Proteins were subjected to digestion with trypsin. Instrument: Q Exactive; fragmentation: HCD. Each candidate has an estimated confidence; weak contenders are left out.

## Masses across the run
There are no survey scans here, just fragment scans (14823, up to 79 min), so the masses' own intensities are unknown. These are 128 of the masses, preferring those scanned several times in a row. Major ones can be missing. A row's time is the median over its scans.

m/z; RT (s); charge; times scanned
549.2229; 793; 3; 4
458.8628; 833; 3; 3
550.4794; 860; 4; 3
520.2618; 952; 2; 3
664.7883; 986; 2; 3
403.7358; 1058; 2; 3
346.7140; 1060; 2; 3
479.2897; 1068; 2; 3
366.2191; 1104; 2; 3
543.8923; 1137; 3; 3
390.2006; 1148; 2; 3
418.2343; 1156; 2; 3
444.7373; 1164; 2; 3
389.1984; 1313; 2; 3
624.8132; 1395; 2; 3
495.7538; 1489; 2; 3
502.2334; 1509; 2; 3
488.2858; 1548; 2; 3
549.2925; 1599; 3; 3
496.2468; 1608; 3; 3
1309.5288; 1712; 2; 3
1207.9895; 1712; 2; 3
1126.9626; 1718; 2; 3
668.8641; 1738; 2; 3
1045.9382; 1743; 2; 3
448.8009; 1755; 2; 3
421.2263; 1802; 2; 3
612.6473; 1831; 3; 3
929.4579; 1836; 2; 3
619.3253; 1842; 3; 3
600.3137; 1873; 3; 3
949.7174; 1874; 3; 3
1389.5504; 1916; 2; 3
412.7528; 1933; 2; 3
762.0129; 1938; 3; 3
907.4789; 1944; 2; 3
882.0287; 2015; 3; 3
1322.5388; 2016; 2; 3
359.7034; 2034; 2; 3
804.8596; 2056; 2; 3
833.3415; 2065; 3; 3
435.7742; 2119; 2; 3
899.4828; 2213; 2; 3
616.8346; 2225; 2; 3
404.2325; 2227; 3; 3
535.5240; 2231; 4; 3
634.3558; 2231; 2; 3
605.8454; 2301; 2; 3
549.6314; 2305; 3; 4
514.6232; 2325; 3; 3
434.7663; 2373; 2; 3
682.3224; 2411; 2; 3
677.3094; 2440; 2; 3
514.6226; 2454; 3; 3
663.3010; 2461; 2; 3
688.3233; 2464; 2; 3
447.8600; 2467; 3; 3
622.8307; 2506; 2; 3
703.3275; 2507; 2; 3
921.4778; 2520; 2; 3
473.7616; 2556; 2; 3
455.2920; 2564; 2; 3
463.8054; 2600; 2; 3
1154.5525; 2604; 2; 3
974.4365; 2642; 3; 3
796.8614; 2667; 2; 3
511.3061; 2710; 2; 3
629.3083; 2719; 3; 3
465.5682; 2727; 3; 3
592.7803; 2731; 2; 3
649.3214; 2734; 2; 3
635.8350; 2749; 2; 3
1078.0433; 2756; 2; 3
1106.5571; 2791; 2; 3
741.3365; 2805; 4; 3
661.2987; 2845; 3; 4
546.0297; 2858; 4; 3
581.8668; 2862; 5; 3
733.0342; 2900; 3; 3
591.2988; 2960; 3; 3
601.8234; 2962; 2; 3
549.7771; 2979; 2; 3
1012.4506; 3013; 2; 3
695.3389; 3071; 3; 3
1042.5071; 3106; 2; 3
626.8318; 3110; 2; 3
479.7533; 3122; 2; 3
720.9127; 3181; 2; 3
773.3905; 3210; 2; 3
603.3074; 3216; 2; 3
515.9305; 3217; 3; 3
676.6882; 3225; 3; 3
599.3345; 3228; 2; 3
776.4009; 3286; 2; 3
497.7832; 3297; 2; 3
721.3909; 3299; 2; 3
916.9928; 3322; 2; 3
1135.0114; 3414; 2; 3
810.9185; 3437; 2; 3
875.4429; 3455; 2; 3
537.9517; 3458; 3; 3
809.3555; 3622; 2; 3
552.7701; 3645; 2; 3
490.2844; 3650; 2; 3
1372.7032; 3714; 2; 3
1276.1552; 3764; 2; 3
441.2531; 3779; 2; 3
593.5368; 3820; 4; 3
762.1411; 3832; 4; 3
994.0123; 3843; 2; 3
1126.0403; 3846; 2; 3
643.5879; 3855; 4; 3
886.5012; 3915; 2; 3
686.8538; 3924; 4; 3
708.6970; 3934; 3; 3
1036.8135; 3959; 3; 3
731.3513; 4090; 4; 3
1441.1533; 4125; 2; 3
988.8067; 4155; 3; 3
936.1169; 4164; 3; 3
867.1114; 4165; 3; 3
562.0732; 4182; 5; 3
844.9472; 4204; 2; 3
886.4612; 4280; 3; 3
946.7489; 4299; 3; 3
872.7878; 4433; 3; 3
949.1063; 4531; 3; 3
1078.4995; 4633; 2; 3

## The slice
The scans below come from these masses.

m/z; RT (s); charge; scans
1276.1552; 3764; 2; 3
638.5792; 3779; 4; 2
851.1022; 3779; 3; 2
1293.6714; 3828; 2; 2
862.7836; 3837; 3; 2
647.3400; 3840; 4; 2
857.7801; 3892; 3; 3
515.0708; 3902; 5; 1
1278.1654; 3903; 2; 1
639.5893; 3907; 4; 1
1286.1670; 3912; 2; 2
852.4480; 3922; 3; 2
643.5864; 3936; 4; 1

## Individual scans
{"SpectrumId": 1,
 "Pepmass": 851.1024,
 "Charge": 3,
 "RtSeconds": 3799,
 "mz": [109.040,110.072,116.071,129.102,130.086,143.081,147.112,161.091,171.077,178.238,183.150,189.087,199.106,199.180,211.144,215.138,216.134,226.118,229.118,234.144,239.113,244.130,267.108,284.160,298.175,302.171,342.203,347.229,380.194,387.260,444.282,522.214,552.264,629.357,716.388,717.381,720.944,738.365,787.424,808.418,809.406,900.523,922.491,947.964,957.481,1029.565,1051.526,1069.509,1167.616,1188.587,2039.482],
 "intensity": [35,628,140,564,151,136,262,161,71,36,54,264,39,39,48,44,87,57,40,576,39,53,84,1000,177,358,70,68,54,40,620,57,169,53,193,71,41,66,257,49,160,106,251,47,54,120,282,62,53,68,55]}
Assignments: {"147.112": "y1 +K", "234.144": "y2 +S", "347.229": "y3 +L", "444.282": "y4 +P", "629.357": "y7 +GGA", "716.388": "y8 +S", "787.424": "y9 +A", "900.523": "y10 +I", "1051.526": "y11 +E(na)", "1188.587": "y12 +H", "808.418": "y16²⁺", "189.087": "b2 +ST", "302.171": "b3 +L", "129.102": "y1-H2O", "130.086": "y1-NH3", "216.134": "y2-H2O", "171.077": "b2-H2O", "284.160": "b3-H2O", "161.091": "a2", "183.150": "internal-PL-CO", "211.144": "internal-PL", "215.138": "internal-TL", "226.118": "internal-GAP", "229.118": "internal-ID", "244.130": "internal-DK", "298.175": "internal-PLS", "342.203": "internal-LID", "522.214": "internal-DKYD", "110.072": "H immonium"}
Interpretation: STLIDKYDLSNLHEIASGGAPLSK with a sodium ion in place of a proton (+21.982 Da) (unlocalised)
P(correct): 90%
Other possibilities: none found

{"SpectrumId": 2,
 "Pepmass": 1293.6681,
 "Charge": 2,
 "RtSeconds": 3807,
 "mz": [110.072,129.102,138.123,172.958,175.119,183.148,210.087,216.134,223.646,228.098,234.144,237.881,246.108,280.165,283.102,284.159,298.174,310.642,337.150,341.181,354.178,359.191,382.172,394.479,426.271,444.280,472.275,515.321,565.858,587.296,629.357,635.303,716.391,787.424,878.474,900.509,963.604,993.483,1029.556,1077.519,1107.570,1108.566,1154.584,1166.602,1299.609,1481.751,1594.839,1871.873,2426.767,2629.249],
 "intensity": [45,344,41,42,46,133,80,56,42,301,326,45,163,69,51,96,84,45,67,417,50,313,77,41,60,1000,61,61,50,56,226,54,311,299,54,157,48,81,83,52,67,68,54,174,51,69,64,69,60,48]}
Against scan 1, this peptide measures about 35.04 Da heavier. Shared peaks include scan 1's y2, y4, y7, y8, y9 and y10.
Assignments: {"234.144": "y2 +SK", "444.280": "y4 +PL", "515.321": "y5 +A", "629.357": "y7 +GG", "716.391": "y8 +S", "787.424": "y9 +A", "900.509": "y10 +I", "1029.556": "y11 +E", "1166.602": "y12 +H", "246.108": "b2 +(cam)-ST", "359.191": "b3 +L", "472.275": "b4 +I", "587.296": "b5 +D", "878.474": "b7 +KY", "993.483": "b8 +D", "129.102": "y1-H2O", "216.134": "y2-H2O", "426.271": "y4-H2O", "228.098": "b2-H2O", "341.181": "b3-H2O", "280.165": "internal-PLS-H2O", "298.174": "internal-PLS", "110.072": "H immonium"}
Interpretation: (cam)-STLIDKYDLSNLHEIASGGAPLSK
P(correct): 70%
Other possibilities: something else (confidence 30%)

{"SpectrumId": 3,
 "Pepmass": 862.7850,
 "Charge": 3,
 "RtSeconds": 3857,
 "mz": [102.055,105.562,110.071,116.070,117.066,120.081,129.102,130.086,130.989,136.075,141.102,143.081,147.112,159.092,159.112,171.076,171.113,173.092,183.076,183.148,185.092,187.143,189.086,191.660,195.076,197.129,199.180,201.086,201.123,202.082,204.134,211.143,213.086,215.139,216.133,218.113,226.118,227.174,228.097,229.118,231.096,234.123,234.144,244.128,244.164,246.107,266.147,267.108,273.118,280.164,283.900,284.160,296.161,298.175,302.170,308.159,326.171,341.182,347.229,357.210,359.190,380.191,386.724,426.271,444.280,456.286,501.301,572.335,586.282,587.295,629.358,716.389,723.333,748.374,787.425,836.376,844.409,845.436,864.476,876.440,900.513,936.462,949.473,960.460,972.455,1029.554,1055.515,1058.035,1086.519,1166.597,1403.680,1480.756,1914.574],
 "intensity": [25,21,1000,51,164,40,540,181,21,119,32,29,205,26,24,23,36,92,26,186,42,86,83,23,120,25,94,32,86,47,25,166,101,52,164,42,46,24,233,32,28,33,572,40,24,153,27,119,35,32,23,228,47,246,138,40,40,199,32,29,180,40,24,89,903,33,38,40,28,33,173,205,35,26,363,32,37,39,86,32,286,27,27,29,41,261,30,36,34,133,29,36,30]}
Relative to scan 1, the neutral mass is about 35.05 Da heavier. The peaks in common include that scan's y1, y2, y3, y4, y7, y8, y9 and y10.
Assignments: {"147.112": "y1 +K", "234.144": "y2 +S", "347.229": "y3 +L", "444.280": "y4 +P", "572.335": "y6 +GA", "629.358": "y7 +G", "716.389": "y8 +S", "787.425": "y9 +A", "900.513": "y10 +I", "1029.554": "y11 +E", "1166.597": "y12 +H", "1480.756": "y15 +SNL", "936.462": "y18²⁺ +YDL", "1058.035": "y20²⁺ +DK", "246.107": "b2 +(cam)-ST", "359.190": "b3 +L", "587.295": "b5 +ID", "129.102": "y1-H2O", "130.086": "y1-NH3", "216.133": "y2-H2O", "426.271": "y4-H2O", "228.097": "b2-H2O", "341.182": "b3-H2O", "1403.680": "b12-NH3", "117.066": "a1", "218.113": "a2", "183.148": "internal-PL-CO", "187.143": "internal-TL-CO", "197.129": "internal-TL-H2O", "199.180": "internal-LI-CO", "201.123": "internal-LS", "202.082": "internal-SN", "211.143": "internal-PL", "215.139": "internal-TL", "226.118": "internal-GAP", "227.174": "internal-LI", "229.118": "internal-ID", "244.128": "internal-DK", "267.108": "internal-HE", "273.118": "internal-ASGG", "280.164": "internal-PLS-H2O", "298.175": "internal-PLS", "357.210": "internal-IDK", "380.191": "internal-LHE", "102.055": "E immonium", "110.071": "H immonium", "136.075": "Y immonium"}
Interpretation: (cam)-STLIDKYDLSNLHEIASGGAPLSK
P(correct): 75%
Other possibilities: something else (confidence 25%)

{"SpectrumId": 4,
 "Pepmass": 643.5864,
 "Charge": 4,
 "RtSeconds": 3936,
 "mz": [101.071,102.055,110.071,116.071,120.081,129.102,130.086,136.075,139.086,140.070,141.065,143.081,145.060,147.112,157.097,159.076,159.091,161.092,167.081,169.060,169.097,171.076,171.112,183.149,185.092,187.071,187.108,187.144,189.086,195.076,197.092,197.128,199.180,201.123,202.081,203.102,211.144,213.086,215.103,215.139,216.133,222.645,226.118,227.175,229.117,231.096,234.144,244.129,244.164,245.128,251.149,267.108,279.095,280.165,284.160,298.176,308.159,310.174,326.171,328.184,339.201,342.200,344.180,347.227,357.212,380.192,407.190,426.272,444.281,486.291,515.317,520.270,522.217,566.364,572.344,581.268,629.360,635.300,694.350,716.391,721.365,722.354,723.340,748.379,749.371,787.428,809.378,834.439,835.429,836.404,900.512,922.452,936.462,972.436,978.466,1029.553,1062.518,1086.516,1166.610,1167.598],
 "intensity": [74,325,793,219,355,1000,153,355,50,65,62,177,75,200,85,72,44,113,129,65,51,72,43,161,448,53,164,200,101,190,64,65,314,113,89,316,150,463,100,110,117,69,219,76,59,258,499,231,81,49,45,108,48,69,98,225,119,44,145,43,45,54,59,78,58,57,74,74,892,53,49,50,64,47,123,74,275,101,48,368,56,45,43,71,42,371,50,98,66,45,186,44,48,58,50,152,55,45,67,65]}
Against scan 1, the neutral mass is about 20.03 Da heavier. Shared peaks include scan 1's y1, y2, y3, y4, y7, y8, y9 and y10.
Assignments: {"147.112": "y1 +K", "234.144": "y2 +S", "347.227": "y3 +L", "444.281": "y4 +P", "222.645": "y4²⁺", "515.317": "y5 +A", "572.344": "y6 +G", "629.360": "y7 +G", "716.391": "y8 +S", "787.428": "y9 +A", "900.512": "y10 +I", "1029.553": "y11 +E", "1166.610": "y12 +H", "231.096": "b2 +(ac)-ST", "344.180": "b3 +L", "978.466": "b8", "836.404": "b14²⁺", "129.102": "y1-H2O", "130.086": "y1-NH3", "216.133": "y2-H2O", "426.272": "y4-H2O", "213.086": "b2-H2O", "326.171": "b3-H2O", "694.350": "b12-H2O²⁺", "102.055": "a1", "203.102": "a2", "141.065": "internal-AS-H2O", "145.060": "internal-SG", "159.076": "internal-AS", "169.097": "internal-AP", "183.149": "internal-PL-CO", "187.144": "internal-TL-CO", "197.128": "internal-TL-H2O", "199.180": "internal-LI-CO", "201.123": "internal-LS", "202.081": "internal-SN", "211.144": "internal-PL", "215.139": "internal-TL", "226.118": "internal-GAP", "227.175": "internal-LI", "229.117": "internal-ID", "244.129": "internal-DK", "251.149": "internal-LH", "267.108": "internal-HE", "279.095": "internal-YD", "280.165": "internal-PLS-H2O", "298.176": "internal-PLS", "339.201": "internal-GAPL", "342.200": "internal-LID", "357.212": "internal-IDK", "380.192": "internal-LHE", "407.190": "internal-DKY", "522.217": "internal-DKYD", "110.071": "H immonium", "136.075": "Y immonium"}
Interpretation: (ac)-STLIDKYDLSNLHEIASGGAPLSK
P(correct): 90%
Other possibilities: none found

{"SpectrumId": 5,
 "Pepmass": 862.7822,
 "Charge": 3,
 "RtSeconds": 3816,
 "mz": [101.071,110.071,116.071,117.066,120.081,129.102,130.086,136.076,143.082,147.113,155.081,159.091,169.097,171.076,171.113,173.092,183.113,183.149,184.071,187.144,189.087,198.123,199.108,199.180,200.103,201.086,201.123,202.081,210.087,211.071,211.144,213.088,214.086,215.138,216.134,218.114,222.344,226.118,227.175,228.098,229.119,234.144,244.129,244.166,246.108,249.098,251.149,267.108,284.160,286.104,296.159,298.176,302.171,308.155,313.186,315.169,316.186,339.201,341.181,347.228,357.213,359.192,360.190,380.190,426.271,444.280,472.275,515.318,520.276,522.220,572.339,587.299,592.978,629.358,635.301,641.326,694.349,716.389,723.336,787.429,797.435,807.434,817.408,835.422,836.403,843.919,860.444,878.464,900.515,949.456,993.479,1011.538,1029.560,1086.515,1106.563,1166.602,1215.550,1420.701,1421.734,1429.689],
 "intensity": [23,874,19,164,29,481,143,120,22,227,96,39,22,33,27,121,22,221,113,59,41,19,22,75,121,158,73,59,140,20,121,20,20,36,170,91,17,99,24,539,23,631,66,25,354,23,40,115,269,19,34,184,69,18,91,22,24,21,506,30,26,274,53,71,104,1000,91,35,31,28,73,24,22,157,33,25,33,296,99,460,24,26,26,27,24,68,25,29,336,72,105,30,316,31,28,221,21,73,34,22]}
Compared with scan 4, the neutral mass is about 15.01 Da heavier. Recurring here: scan 4's y5, y6, y7, y8, y9, y10, y11 and y12. Moved by the same mass, divided by the ion's charge: scan 4's b2 to 246.108, b3 to 359.192, b8 to 993.479, b14²⁺ to 843.919.
Assignments: {"147.113": "y1 +K", "234.144": "y2 +S", "347.228": "y3 +L", "444.280": "y4 +P", "515.318": "y5 +A", "572.339": "y6 +G", "629.358": "y7 +G", "716.389": "y8 +S", "787.429": "y9 +A", "900.515": "y10 +I", "1029.560": "y11 +E", "1166.602": "y12 +H", "797.435": "y16²⁺", "246.108": "b2 +(cam)-ST", "359.192": "b3 +L", "472.275": "b4 +I", "587.299": "b5 +D", "878.464": "b7 +KY", "993.479": "b8 +D", "1106.563": "b9 +L", "843.919": "b14²⁺", "129.102": "y1-H2O", "130.086": "y1-NH3", "216.134": "y2-H2O", "426.271": "y4-H2O", "1011.538": "y11-H2O", "228.098": "b2-H2O", "341.181": "b3-H2O", "860.444": "b7-H2O", "117.066": "a1", "218.114": "a2", "169.097": "internal-AP", "183.113": "internal-LS-H2O", "183.149": "internal-PL-CO", "184.071": "internal-SN-H2O", "187.144": "internal-TL-CO", "199.180": "internal-LI-CO", "201.123": "internal-LS", "202.081": "internal-SN", "211.144": "internal-PL", "215.138": "internal-TL", "226.118": "internal-GAP", "227.175": "internal-LI", "229.119": "internal-ID", "244.129": "internal-DK", "249.098": "internal-HE-H2O", "251.149": "internal-LH", "267.108": "internal-HE", "298.176": "internal-PLS", "339.201": "internal-GAPL", "357.213": "internal-IDK", "380.190": "internal-LHE", "520.276": "internal-IDKY", "522.220": "internal-DKYD", "110.071": "H immonium", "136.076": "Y immonium"}
Interpretation: (cam)-STLIDKYDLSNLHEIASGGAPLSK
P(correct): 75%
Other possibilities: something else (confidence 25%)

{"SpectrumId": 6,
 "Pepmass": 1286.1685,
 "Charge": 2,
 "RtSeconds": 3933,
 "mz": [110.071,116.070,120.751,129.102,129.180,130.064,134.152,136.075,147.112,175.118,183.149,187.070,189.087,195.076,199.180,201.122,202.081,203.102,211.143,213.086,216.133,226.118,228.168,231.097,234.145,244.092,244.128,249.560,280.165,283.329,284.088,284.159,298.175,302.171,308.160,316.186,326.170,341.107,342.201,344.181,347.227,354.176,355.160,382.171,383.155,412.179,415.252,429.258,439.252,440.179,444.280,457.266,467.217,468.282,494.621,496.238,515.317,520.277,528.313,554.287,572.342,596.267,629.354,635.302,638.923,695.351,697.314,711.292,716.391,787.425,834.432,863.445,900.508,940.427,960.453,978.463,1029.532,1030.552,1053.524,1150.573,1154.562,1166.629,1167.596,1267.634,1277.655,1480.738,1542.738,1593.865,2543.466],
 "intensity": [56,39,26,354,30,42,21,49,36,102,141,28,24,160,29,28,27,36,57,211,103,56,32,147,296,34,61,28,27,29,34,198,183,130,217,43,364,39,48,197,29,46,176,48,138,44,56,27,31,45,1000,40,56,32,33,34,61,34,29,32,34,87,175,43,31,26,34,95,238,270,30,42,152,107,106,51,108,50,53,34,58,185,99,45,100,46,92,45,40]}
The same neutral mass as scan 4, in a different charge state and at about the same time. Shared peaks include scan 4's y4, y5, y6, y7, y8, y9, y10 and y12.
Assignments: {"147.112": "y1 +K", "234.145": "y2 +S", "347.227": "y3 +L", "444.280": "y4 +P", "515.317": "y5 +A", "572.342": "y6 +G", "629.354": "y7 +G", "716.391": "y8 +S", "787.425": "y9 +A", "900.508": "y10 +I", "1166.629": "y12 +HE", "1593.865": "y16", "231.097": "b2 +(ac)-ST", "344.181": "b3 +L", "457.266": "b4 +I", "863.445": "b7 +DKY", "978.463": "b8 +D", "129.102": "y1-H2O", "216.133": "y2-H2O", "213.086": "b2-H2O", "326.170": "b3-H2O", "439.252": "b4-H2O", "554.287": "b5-H2O", "960.453": "b8-H2O", "203.102": "a2", "316.186": "a3", "1277.655": "prec-NH3²⁺", "183.149": "internal-PL-CO", "201.122": "internal-LS", "202.081": "internal-SN", "211.143": "internal-PL", "226.118": "internal-GAP", "244.128": "internal-DK", "280.165": "internal-PLS-H2O", "298.175": "internal-PLS", "342.201": "internal-LID", "520.277": "internal-IDKY", "110.071": "H immonium", "136.075": "Y immonium"}
Interpretation: (ac)-STLIDKYDLSNLHEIASGGAPLSK
P(correct): 85%
Other possibilities: something else (confidence 15%)

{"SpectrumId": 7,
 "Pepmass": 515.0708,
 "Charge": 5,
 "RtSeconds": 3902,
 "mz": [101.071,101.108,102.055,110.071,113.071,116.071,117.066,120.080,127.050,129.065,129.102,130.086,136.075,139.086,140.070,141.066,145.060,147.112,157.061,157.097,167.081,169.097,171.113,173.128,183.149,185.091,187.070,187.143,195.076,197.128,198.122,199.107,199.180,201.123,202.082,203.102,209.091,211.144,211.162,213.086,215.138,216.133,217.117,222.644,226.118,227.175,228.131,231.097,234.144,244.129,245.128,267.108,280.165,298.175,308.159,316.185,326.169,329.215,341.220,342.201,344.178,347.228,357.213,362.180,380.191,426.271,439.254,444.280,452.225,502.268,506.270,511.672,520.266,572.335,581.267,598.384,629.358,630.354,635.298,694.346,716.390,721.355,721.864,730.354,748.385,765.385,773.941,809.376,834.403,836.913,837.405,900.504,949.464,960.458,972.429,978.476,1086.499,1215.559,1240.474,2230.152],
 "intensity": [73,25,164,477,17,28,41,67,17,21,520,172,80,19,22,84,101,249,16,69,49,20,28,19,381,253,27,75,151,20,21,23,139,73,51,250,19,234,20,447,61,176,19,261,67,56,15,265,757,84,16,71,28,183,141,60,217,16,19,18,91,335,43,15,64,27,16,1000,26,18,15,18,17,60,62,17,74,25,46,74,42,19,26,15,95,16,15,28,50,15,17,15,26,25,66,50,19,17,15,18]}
Assignments: {"147.112": "y1 +K", "234.144": "y2 +S", "347.228": "y3 +L", "444.280": "y4 +P", "222.644": "y4²⁺", "572.335": "y6 +GA", "629.358": "y7 +G", "716.390": "y8 +S", "900.504": "y10 +IA", "231.097": "b2 +(ac)-ST", "344.178": "b3 +L", "978.476": "b8", "129.102": "y1-H2O", "130.086": "y1-NH3", "216.133": "y2-H2O", "217.117": "y2-NH3", "329.215": "y3-H2O", "426.271": "y4-H2O", "506.270": "y11-H2O²⁺", "213.086": "b2-H2O", "326.169": "b3-H2O", "439.254": "b4-H2O", "960.458": "b8-H2O", "102.055": "a1", "203.102": "a2", "316.185": "a3", "101.071": "internal-GA-CO", "117.066": "internal-SG-CO", "127.050": "internal-SG-H2O", "129.065": "internal-GA", "145.060": "internal-SG", "169.097": "internal-AP", "173.128": "internal-LS-CO", "183.149": "internal-PL-CO", "187.143": "internal-TL-CO", "197.128": "internal-TL-H2O", "199.180": "internal-LI-CO", "201.123": "internal-LS", "202.082": "internal-SN", "211.144": "internal-PL", "215.138": "internal-TL", "226.118": "internal-GAP", "227.175": "internal-LI", "228.131": "internal-NL", "244.129": "internal-DK", "267.108": "internal-HE", "280.165": "internal-PLS-H2O", "298.175": "internal-PLS", "342.201": "internal-LID", "357.213": "internal-IDK", "362.180": "internal-LHE-H2O", "380.191": "internal-LHE", "452.225": "internal-SNLH", "101.108": "K immonium", "110.071": "H immonium", "136.075": "Y immonium"}
Interpretation: (ac)-STLIDKYDLSNLHEIASGGAPLSK
P(correct): 40%
Other possibilities: something else (confidence 60%)

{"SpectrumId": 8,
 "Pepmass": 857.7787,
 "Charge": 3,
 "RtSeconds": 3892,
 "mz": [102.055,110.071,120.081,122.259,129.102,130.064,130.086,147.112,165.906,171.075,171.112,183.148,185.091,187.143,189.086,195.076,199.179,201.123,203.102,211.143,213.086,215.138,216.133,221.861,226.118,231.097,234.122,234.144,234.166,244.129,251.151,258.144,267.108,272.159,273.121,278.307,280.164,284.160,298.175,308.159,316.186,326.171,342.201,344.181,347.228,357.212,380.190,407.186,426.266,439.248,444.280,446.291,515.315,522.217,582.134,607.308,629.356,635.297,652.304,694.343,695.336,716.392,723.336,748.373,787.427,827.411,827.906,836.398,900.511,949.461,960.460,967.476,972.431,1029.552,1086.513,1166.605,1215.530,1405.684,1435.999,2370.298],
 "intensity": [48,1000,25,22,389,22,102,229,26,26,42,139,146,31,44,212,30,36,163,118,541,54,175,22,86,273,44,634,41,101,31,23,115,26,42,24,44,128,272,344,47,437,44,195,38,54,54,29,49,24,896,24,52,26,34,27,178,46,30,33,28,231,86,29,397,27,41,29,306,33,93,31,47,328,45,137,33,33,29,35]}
The same neutral mass as scan 4, in a different charge state. Shared peaks include that scan's y4, y5, y7, y8, y9, y10, y11 and y12.
Assignments: {"147.112": "y1 +K", "234.144": "y2 +S", "347.228": "y3 +L", "444.280": "y4 +P", "515.315": "y5 +A", "629.356": "y7 +GG", "716.392": "y8 +S", "787.427": "y9 +A", "900.511": "y10 +I", "1029.552": "y11 +E", "1166.605": "y12 +H", "231.097": "b2 +(ac)-ST", "344.181": "b3 +L", "129.102": "y1-H2O", "130.086": "y1-NH3", "216.133": "y2-H2O", "426.266": "y4-H2O", "213.086": "b2-H2O", "326.171": "b3-H2O", "439.248": "b4-H2O", "960.460": "b8-H2O", "827.411": "b14-H2O²⁺", "827.906": "b14-NH3²⁺", "102.055": "a1", "203.102": "a2", "316.186": "a3", "183.148": "internal-PL-CO", "187.143": "internal-TL-CO", "201.123": "internal-LS", "211.143": "internal-PL", "215.138": "internal-TL", "226.118": "internal-GAP", "244.129": "internal-DK", "251.151": "internal-LH", "267.108": "internal-HE", "272.159": "internal-IAS", "273.121": "internal-ASGG", "280.164": "internal-PLS-H2O", "298.175": "internal-PLS", "342.201": "internal-LID", "357.212": "internal-IDK", "380.190": "internal-LHE", "522.217": "internal-DKYD", "110.071": "H immonium"}
Interpretation: (ac)-STLIDKYDLSNLHEIASGGAPLSK
P(correct): 90%
Other possibilities: none found

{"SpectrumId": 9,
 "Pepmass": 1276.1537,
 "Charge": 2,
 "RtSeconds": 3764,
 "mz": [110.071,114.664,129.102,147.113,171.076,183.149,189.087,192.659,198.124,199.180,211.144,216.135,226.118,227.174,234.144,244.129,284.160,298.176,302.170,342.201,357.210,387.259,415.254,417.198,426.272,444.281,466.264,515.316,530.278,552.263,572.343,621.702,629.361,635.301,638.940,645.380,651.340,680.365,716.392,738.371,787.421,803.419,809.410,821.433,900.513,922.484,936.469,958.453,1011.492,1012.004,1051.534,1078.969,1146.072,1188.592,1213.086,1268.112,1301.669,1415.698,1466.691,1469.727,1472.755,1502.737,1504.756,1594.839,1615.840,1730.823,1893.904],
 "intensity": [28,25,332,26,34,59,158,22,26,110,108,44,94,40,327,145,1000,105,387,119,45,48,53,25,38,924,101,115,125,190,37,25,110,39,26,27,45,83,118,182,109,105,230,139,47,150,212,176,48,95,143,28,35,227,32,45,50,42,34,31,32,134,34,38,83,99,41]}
The same neutral mass as scan 1, in a different charge state. Recurring here: scan 1's y2, y4, y7, y8, y9, y10, y11 and y12.
Assignments: {"147.113": "y1 +K", "234.144": "y2 +S", "444.281": "y4 +PL", "515.316": "y5 +A", "572.343": "y6 +G", "629.361": "y7 +G", "716.392": "y8 +S", "787.421": "y9 +A", "900.513": "y10 +I", "1051.534": "y11 +E(na)", "1188.592": "y12 +H", "1301.669": "y13 +L", "651.340": "y13²⁺", "1415.698": "y14 +N", "1502.737": "y15 +S", "1615.840": "y16 +L", "1893.904": "y18 +YD", "189.087": "b2 +ST", "302.170": "b3 +L", "415.254": "b4 +I", "530.278": "b5 +D", "821.433": "b7 +KY", "936.469": "b8 +D", "129.102": "y1-H2O", "216.135": "y2-H2O", "426.272": "y4-H2O", "171.076": "b2-H2O", "284.160": "b3-H2O", "803.419": "b7-H2O", "387.259": "a4", "183.149": "internal-PL-CO", "199.180": "internal-LI-CO", "211.144": "internal-PL", "226.118": "internal-GAP", "227.174": "internal-LI", "244.129": "internal-DK", "298.176": "internal-PLS", "342.201": "internal-LID", "357.210": "internal-IDK", "110.071": "H immonium"}
Interpretation: STLIDKYDLSNLHEIASGGAPLSK with a sodium ion in place of a proton (+21.982 Da) (unlocalised)
P(correct): 90%
Other possibilities: none found

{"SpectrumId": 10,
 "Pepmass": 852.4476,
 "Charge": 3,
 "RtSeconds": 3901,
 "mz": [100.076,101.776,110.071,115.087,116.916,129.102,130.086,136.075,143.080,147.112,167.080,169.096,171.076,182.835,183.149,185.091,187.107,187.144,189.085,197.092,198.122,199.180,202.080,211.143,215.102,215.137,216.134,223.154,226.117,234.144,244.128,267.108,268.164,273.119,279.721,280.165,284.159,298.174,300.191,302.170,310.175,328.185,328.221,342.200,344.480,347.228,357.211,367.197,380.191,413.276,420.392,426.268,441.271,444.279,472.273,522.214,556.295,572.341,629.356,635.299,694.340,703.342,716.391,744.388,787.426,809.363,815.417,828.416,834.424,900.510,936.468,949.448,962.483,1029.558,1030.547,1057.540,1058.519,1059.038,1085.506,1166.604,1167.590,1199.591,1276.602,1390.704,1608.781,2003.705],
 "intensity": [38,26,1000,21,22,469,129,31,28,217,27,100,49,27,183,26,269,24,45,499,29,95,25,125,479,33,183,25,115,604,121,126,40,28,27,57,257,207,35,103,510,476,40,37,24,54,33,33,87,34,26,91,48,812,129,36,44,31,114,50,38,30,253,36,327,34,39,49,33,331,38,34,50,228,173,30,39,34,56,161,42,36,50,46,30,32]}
Against scan 9, the neutral mass is about 4.03 Da heavier. The peaks in common include that scan's y1, y2, y4, y6, y7, y8, y9 and y10.
Assignments: {"147.112": "y1 +K", "234.144": "y2 +S", "347.228": "y3 +L", "444.279": "y4 +P", "572.341": "y6 +GA", "629.356": "y7 +G", "716.391": "y8 +S", "787.426": "y9 +A", "900.510": "y10 +I", "1029.558": "y11 +E", "1166.604": "y12 +H", "936.468": "y18²⁺", "215.102": "b2 +(+26)-ST", "328.185": "b3 +L", "441.271": "b4 +I", "556.295": "b5 +D", "962.483": "b8 +KYD", "828.416": "b14²⁺", "129.102": "y1-H2O", "130.086": "y1-NH3", "216.134": "y2-H2O", "426.268": "y4-H2O", "197.092": "b2-H2O", "310.175": "b3-H2O", "187.107": "a2", "300.191": "a3", "413.276": "a4", "169.096": "internal-AP", "183.149": "internal-PL-CO", "187.144": "internal-TL-CO", "202.080": "internal-SN", "211.143": "internal-PL", "215.137": "internal-TL", "226.117": "internal-GAP", "244.128": "internal-DK", "267.108": "internal-HE", "273.119": "internal-ASGG", "280.165": "internal-PLS-H2O", "298.174": "internal-PLS", "328.221": "internal-TLI", "342.200": "internal-LID", "357.211": "internal-IDK", "380.191": "internal-LHE", "522.214": "internal-DKYD", "110.071": "H immonium", "136.075": "Y immonium"}
Interpretation: (+26)-STLIDKYDLSNLHEIASGGAPLSK
P(correct): 90%
Other possibilities: none found

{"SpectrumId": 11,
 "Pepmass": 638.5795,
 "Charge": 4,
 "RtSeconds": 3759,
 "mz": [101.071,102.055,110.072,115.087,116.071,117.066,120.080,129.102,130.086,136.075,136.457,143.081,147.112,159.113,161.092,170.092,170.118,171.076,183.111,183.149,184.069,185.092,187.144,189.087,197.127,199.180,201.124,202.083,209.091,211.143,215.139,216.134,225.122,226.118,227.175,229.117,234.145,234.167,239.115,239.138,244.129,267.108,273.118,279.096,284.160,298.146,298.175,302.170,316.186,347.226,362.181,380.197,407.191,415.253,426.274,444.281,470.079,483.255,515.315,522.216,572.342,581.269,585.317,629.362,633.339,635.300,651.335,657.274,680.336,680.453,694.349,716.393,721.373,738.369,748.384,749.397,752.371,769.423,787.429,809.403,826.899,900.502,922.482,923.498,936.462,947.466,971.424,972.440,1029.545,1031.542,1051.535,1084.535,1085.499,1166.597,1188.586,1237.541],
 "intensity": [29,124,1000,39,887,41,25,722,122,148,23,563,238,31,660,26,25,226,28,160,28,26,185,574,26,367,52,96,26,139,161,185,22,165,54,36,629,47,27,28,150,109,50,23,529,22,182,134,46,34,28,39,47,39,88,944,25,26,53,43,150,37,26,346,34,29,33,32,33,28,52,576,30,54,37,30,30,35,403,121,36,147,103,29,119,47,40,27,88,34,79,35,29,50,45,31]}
The same neutral mass as scan 1, at another charge. Recurring here: scan 1's y3, y4, y7, y8, y9, y10, y11 and y12.
Assignments: {"147.112": "y1 +K", "234.145": "y2 +S", "347.226": "y3 +L", "444.281": "y4 +P", "515.315": "y5 +A", "572.342": "y6 +G", "629.362": "y7 +G", "716.393": "y8 +S", "787.429": "y9 +A", "900.502": "y10 +I", "1051.535": "y11 +E(na)", "1188.586": "y12 +H", "651.335": "y13²⁺ +L", "947.466": "y18²⁺", "189.087": "b2 +ST", "302.170": "b3 +L", "415.253": "b4 +I", "936.462": "b8", "129.102": "y1-H2O", "130.086": "y1-NH3", "216.134": "y2-H2O", "426.274": "y4-H2O", "769.423": "y9-H2O", "171.076": "b2-H2O", "284.160": "b3-H2O", "1031.542": "b9-H2O", "161.092": "a2", "183.111": "internal-LS-H2O", "183.149": "internal-PL-CO", "184.069": "internal-SN-H2O", "187.144": "internal-TL-CO", "197.127": "internal-TL-H2O", "199.180": "internal-LI-CO", "201.124": "internal-LS", "202.083": "internal-SN", "211.143": "internal-PL", "215.139": "internal-TL", "226.118": "internal-GAP", "227.175": "internal-LI", "229.117": "internal-ID", "244.129": "internal-DK", "273.118": "internal-ASGG", "279.096": "internal-YD", "298.175": "internal-PLS", "407.191": "internal-DKY", "522.216": "internal-DKYD", "110.072": "H immonium", "136.075": "Y immonium"}
Interpretation: STLIDKYDLSNLHEIASGGAPLSK and a sodium ion in place of a proton (+21.982 Da), position not fixed by the fragments
P(correct): 90%
Other possibilities: none found

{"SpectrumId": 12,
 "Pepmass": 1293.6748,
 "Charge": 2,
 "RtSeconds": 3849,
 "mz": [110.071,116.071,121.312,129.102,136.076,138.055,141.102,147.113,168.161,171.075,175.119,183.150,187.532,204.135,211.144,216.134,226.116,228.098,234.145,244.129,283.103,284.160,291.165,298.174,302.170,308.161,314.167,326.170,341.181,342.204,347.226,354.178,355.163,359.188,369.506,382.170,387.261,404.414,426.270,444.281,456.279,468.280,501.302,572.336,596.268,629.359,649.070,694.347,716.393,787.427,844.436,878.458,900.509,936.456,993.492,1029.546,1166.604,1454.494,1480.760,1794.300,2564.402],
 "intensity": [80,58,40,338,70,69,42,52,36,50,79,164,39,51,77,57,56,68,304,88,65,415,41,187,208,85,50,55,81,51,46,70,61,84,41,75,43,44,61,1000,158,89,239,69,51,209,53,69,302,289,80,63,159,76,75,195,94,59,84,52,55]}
Assignments: {"147.113": "y1 +K", "234.145": "y2 +S", "347.226": "y3 +L", "444.281": "y4 +P", "572.336": "y6 +GA", "629.359": "y7 +G", "716.393": "y8 +S", "787.427": "y9 +A", "900.509": "y10 +I", "1029.546": "y11 +E", "1166.604": "y12 +H", "1480.760": "y15 +SNL", "302.170": "b3 +STL", "878.458": "b7", "993.492": "b8 +D", "129.102": "y1-H2O", "216.134": "y2-H2O", "426.270": "y4-H2O", "171.075": "b2-H2O", "284.160": "b3-H2O", "183.150": "internal-PL-CO", "211.144": "internal-PL", "226.116": "internal-GAP", "298.174": "internal-PLS", "314.167": "internal-EIA", "342.204": "internal-LID", "110.071": "H immonium", "136.076": "Y immonium"}
Interpretation: STLIDK(cam)YDLSNLHEIASGGAPLSK
P(correct): 40%
Other possibilities: STLID(cam)KYDLSNLHEIASGGAPLSK (confidence 25%); (cam)-STLIDKYDLSNLHEIASGGAPLSK (confidence 5%); something else (confidence 30%)
The doubt is over which residue is modified.

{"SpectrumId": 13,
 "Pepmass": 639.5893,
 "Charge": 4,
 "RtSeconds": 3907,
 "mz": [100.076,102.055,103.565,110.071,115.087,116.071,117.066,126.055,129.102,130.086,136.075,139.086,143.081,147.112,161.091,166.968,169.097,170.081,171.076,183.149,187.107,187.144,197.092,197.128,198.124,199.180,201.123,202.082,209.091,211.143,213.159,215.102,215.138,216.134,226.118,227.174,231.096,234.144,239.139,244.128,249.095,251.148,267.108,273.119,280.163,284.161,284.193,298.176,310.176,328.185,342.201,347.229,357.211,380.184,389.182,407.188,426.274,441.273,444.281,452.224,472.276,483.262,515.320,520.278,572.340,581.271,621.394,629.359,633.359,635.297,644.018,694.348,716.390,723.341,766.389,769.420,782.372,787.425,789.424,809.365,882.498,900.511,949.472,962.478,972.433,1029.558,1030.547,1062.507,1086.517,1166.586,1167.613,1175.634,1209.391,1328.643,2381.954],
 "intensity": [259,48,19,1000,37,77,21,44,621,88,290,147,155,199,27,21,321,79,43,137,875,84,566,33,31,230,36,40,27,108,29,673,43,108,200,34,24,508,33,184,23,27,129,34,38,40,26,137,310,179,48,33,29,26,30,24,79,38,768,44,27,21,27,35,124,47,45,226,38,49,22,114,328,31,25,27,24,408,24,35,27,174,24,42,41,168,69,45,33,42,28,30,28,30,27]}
The same neutral mass as scan 10, in a different charge state and at about the same time. The peaks in common include that scan's y3, y4, y6, y7, y8, y9, y10 and y11.
Assignments: {"147.112": "y1 +K", "234.144": "y2 +S", "347.229": "y3 +L", "444.281": "y4 +P", "515.320": "y5 +A", "572.340": "y6 +G", "629.359": "y7 +G", "716.390": "y8 +S", "787.425": "y9 +A", "900.511": "y10 +I", "1029.558": "y11 +E", "215.102": "b2 +(+26)-ST", "328.185": "b3 +L", "441.273": "b4 +I", "962.478": "b8", "129.102": "y1-H2O", "130.086": "y1-NH3", "216.134": "y2-H2O", "426.274": "y4-H2O", "769.420": "y9-H2O", "882.498": "y10-H2O", "197.092": "b2-H2O", "310.176": "b3-H2O", "187.107": "a2", "169.097": "internal-AP", "183.149": "internal-PL-CO", "187.144": "internal-TL-CO", "197.128": "internal-TL-H2O", "199.180": "internal-LI-CO", "201.123": "internal-LS", "202.082": "internal-SN", "211.143": "internal-PL", "215.138": "internal-TL", "226.118": "internal-GAP", "227.174": "internal-LI", "244.128": "internal-DK", "251.148": "internal-LH", "267.108": "internal-HE", "273.119": "internal-ASGG", "280.163": "internal-PLS-H2O", "298.176": "internal-PLS", "342.201": "internal-LID", "357.211": "internal-IDK", "452.224": "internal-SNLH", "520.278": "internal-IDKY", "102.055": "E immonium", "110.071": "H immonium", "136.075": "Y immonium"}
Interpretation: (+26)-STLIDKYDLSNLHEIASGGAPLSK
P(correct): 90%
Other possibilities: none found

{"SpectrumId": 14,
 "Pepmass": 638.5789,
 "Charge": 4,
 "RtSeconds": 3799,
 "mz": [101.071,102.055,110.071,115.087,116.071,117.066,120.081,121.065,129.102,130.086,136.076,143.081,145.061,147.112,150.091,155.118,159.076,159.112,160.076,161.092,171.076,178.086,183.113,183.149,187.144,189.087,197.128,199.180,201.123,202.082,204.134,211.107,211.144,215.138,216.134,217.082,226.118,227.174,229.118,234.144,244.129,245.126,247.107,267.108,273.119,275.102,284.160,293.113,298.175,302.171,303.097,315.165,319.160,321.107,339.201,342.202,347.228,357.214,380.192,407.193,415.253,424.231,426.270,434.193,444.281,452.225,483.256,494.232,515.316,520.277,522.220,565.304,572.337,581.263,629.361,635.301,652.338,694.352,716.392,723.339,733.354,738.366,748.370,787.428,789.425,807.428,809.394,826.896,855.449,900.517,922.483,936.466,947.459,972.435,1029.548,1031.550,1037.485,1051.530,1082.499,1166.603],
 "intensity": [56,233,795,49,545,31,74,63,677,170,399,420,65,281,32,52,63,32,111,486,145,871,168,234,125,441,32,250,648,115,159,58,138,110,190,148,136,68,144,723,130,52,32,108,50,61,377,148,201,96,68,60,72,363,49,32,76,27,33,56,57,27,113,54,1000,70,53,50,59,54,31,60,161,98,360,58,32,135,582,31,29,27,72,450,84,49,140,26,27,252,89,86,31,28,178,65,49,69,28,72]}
Same neutral mass as scan 1, in a different charge state and at about the same time. Recurring here: that scan's y2, y3, y4, y7, y8, y9, y10 and y11.
Assignments: {"147.112": "y1 +K", "234.144": "y2 +S", "347.228": "y3 +L", "444.281": "y4 +P", "515.316": "y5 +A", "572.337": "y6 +G", "629.361": "y7 +G", "716.392": "y8 +S", "787.428": "y9 +A", "900.517": "y10 +I", "1051.530": "y11 +E(na)", "947.459": "y18²⁺", "189.087": "b2 +ST", "302.171": "b3 +L", "415.253": "b4 +I", "936.466": "b8", "129.102": "y1-H2O", "130.086": "y1-NH3", "216.134": "y2-H2O", "426.270": "y4-H2O", "171.076": "b2-H2O", "284.160": "b3-H2O", "1031.550": "b9-H2O", "161.092": "a2", "117.066": "internal-SG-CO", "145.061": "internal-SG", "159.076": "internal-AS", "183.113": "internal-LS-H2O", "183.149": "internal-PL-CO", "187.144": "internal-TL-CO", "197.128": "internal-TL-H2O", "199.180": "internal-LI-CO", "201.123": "internal-LS", "202.082": "internal-SN", "211.144": "internal-PL", "215.138": "internal-TL", "226.118": "internal-GAP", "227.174": "internal-LI", "229.118": "internal-ID", "244.129": "internal-DK", "273.119": "internal-ASGG", "298.175": "internal-PLS", "315.165": "internal-LSN", "339.201": "internal-GAPL", "342.202": "internal-LID", "357.214": "internal-IDK", "407.193": "internal-DKY", "452.225": "internal-SNLH", "520.277": "internal-IDKY", "522.220": "internal-DKYD", "110.071": "H immonium", "136.076": "Y immonium"}
Interpretation: STLIDKYDLSNLHEIASGGAPLSK with a sodium ion in place of a proton (+21.982 Da); the site is not settled
P(correct): 90%
Other possibilities: none found

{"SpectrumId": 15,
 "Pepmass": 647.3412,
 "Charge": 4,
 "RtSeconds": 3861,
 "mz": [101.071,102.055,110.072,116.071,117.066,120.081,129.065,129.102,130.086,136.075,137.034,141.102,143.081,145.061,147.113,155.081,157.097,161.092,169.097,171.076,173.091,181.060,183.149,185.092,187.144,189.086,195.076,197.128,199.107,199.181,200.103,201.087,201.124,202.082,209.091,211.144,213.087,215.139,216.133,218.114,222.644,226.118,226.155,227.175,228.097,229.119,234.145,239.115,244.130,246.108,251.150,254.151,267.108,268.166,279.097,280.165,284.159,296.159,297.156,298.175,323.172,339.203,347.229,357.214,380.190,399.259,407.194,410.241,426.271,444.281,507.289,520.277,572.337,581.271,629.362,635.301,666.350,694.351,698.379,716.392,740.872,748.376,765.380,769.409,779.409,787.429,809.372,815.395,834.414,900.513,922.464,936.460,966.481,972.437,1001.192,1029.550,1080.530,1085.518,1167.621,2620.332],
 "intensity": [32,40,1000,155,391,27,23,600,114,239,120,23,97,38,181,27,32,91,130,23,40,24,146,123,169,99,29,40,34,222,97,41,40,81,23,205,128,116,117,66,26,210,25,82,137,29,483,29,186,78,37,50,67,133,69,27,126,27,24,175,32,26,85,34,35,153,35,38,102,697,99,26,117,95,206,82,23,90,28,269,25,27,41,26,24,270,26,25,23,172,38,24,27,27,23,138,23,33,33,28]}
Compared with scan 6, this peptide measures about 15.01 Da heavier. The peaks in common include scan 6's y2, y3, y4, y6, y7, y8, y9 and y10.
Assignments: {"147.113": "y1 +K", "234.145": "y2 +S", "347.229": "y3 +L", "444.281": "y4 +P", "222.644": "y4²⁺", "572.337": "y6 +GA", "629.362": "y7 +G", "716.392": "y8 +S", "787.429": "y9 +A", "900.513": "y10 +I", "1029.550": "y11 +E", "189.086": "b2 +ST", "936.460": "b8", "129.102": "y1-H2O", "130.086": "y1-NH3", "216.133": "y2-H2O", "426.271": "y4-H2O", "698.379": "y8-H2O", "171.076": "b2-H2O", "284.159": "b3-H2O", "161.092": "a2", "101.071": "internal-GA-CO", "117.066": "internal-SG-CO", "129.065": "internal-GA", "141.102": "internal-AP-CO", "145.061": "internal-SG", "169.097": "internal-AP", "183.149": "internal-PL-CO", "187.144": "internal-TL-CO", "197.128": "internal-TL-H2O", "199.181": "internal-LI-CO", "201.124": "internal-LS", "202.082": "internal-SN", "211.144": "internal-PL", "215.139": "internal-TL", "226.118": "internal-GAP", "227.175": "internal-LI", "229.119": "internal-ID", "244.130": "internal-DK", "279.097": "internal-YD", "280.165": "internal-PLS-H2O", "298.175": "internal-PLS", "339.203": "internal-GAPL", "357.214": "internal-IDK", "407.194": "internal-DKY", "520.277": "internal-IDKY", "102.055": "E immonium", "110.072": "H immonium", "136.075": "Y immonium"}
Interpretation: STLIDKYDLSNLH(cam)EIASGGAPLSK
P(correct): 50%
Other possibilities: something else (confidence 50%)

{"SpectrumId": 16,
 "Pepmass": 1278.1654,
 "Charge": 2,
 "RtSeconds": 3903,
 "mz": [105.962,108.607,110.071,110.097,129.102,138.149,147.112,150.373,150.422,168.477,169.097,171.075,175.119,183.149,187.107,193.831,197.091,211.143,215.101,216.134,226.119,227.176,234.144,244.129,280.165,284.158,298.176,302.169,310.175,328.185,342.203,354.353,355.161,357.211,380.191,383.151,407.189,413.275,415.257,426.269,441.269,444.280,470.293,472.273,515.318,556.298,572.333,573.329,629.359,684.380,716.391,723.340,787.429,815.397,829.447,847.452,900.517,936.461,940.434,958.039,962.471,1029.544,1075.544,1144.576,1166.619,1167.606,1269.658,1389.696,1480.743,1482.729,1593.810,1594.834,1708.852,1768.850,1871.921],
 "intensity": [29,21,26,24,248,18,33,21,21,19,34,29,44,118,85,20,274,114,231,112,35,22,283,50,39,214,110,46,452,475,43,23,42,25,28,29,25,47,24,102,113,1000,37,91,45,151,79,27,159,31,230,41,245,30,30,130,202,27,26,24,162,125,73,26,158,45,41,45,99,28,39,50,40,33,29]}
Same neutral mass as scan 10, at another charge and at about the same time. Shared peaks include scan 10's y6, y7, y8, y9, y10, y11, y12 and y18²⁺.
Assignments: {"147.112": "y1 +K", "234.144": "y2 +S", "444.280": "y4 +PL", "515.318": "y5 +A", "572.333": "y6 +G", "629.359": "y7 +G", "716.391": "y8 +S", "787.429": "y9 +A", "900.517": "y10 +I", "1029.544": "y11 +E", "1166.619": "y12 +H", "1871.921": "y18", "936.461": "y18²⁺", "215.101": "b2 +(+26)-ST", "328.185": "b3 +L", "441.269": "b4 +I", "556.298": "b5 +D", "684.380": "b6 +K", "847.452": "b7 +Y", "962.471": "b8 +D", "129.102": "y1-H2O", "216.134": "y2-H2O", "426.269": "y4-H2O", "197.091": "b2-H2O", "310.175": "b3-H2O", "829.447": "b7-H2O", "1144.576": "b10-H2O", "187.107": "a2", "413.275": "a4", "1269.658": "prec-NH3²⁺", "169.097": "internal-AP", "183.149": "internal-PL-CO", "211.143": "internal-PL", "226.119": "internal-GAP", "227.176": "internal-LI", "244.129": "internal-DK", "280.165": "internal-PLS-H2O", "298.176": "internal-PLS", "342.203": "internal-LID", "357.211": "internal-IDK", "380.191": "internal-LHE", "407.189": "internal-DKY", "470.293": "internal-LIDK", "110.071": "H immonium"}
Interpretation: (+26)-STLIDKYDLSNLHEIASGGAPLSK
P(correct): 90%
Other possibilities: none found

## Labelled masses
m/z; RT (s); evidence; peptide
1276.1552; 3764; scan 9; STLIDKYDLSNLHEIASGGAPLSK plus a sodium ion in place of a proton (+21.982 Da), site not determined
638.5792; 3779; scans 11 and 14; STLIDKYDLSNLHEIASGGAPLSK, carrying a sodium ion in place of a proton (+21.982 Da) at an undetermined site
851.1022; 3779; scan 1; STLIDKYDLSNLHEIASGGAPLSK with a sodium ion in place of a proton (+21.982 Da); the site is not settled
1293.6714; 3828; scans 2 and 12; (cam)-STLIDKYDLSNLHEIASGGAPLSK (uncertain)
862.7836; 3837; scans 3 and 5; (cam)-STLIDKYDLSNLHEIASGGAPLSK (uncertain)
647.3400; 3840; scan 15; STLIDKYDLSNLH(cam)EIASGGAPLSK (uncertain)
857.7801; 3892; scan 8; (ac)-STLIDKYDLSNLHEIASGGAPLSK
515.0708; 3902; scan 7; (ac)-STLIDKYDLSNLHEIASGGAPLSK (only a guess)
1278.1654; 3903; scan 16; (+26)-STLIDKYDLSNLHEIASGGAPLSK
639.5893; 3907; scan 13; (+26)-STLIDKYDLSNLHEIASGGAPLSK
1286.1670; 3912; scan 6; (ac)-STLIDKYDLSNLHEIASGGAPLSK
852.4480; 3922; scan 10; (+26)-STLIDKYDLSNLHEIASGGAPLSK
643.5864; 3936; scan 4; (ac)-STLIDKYDLSNLHEIASGGAPLSK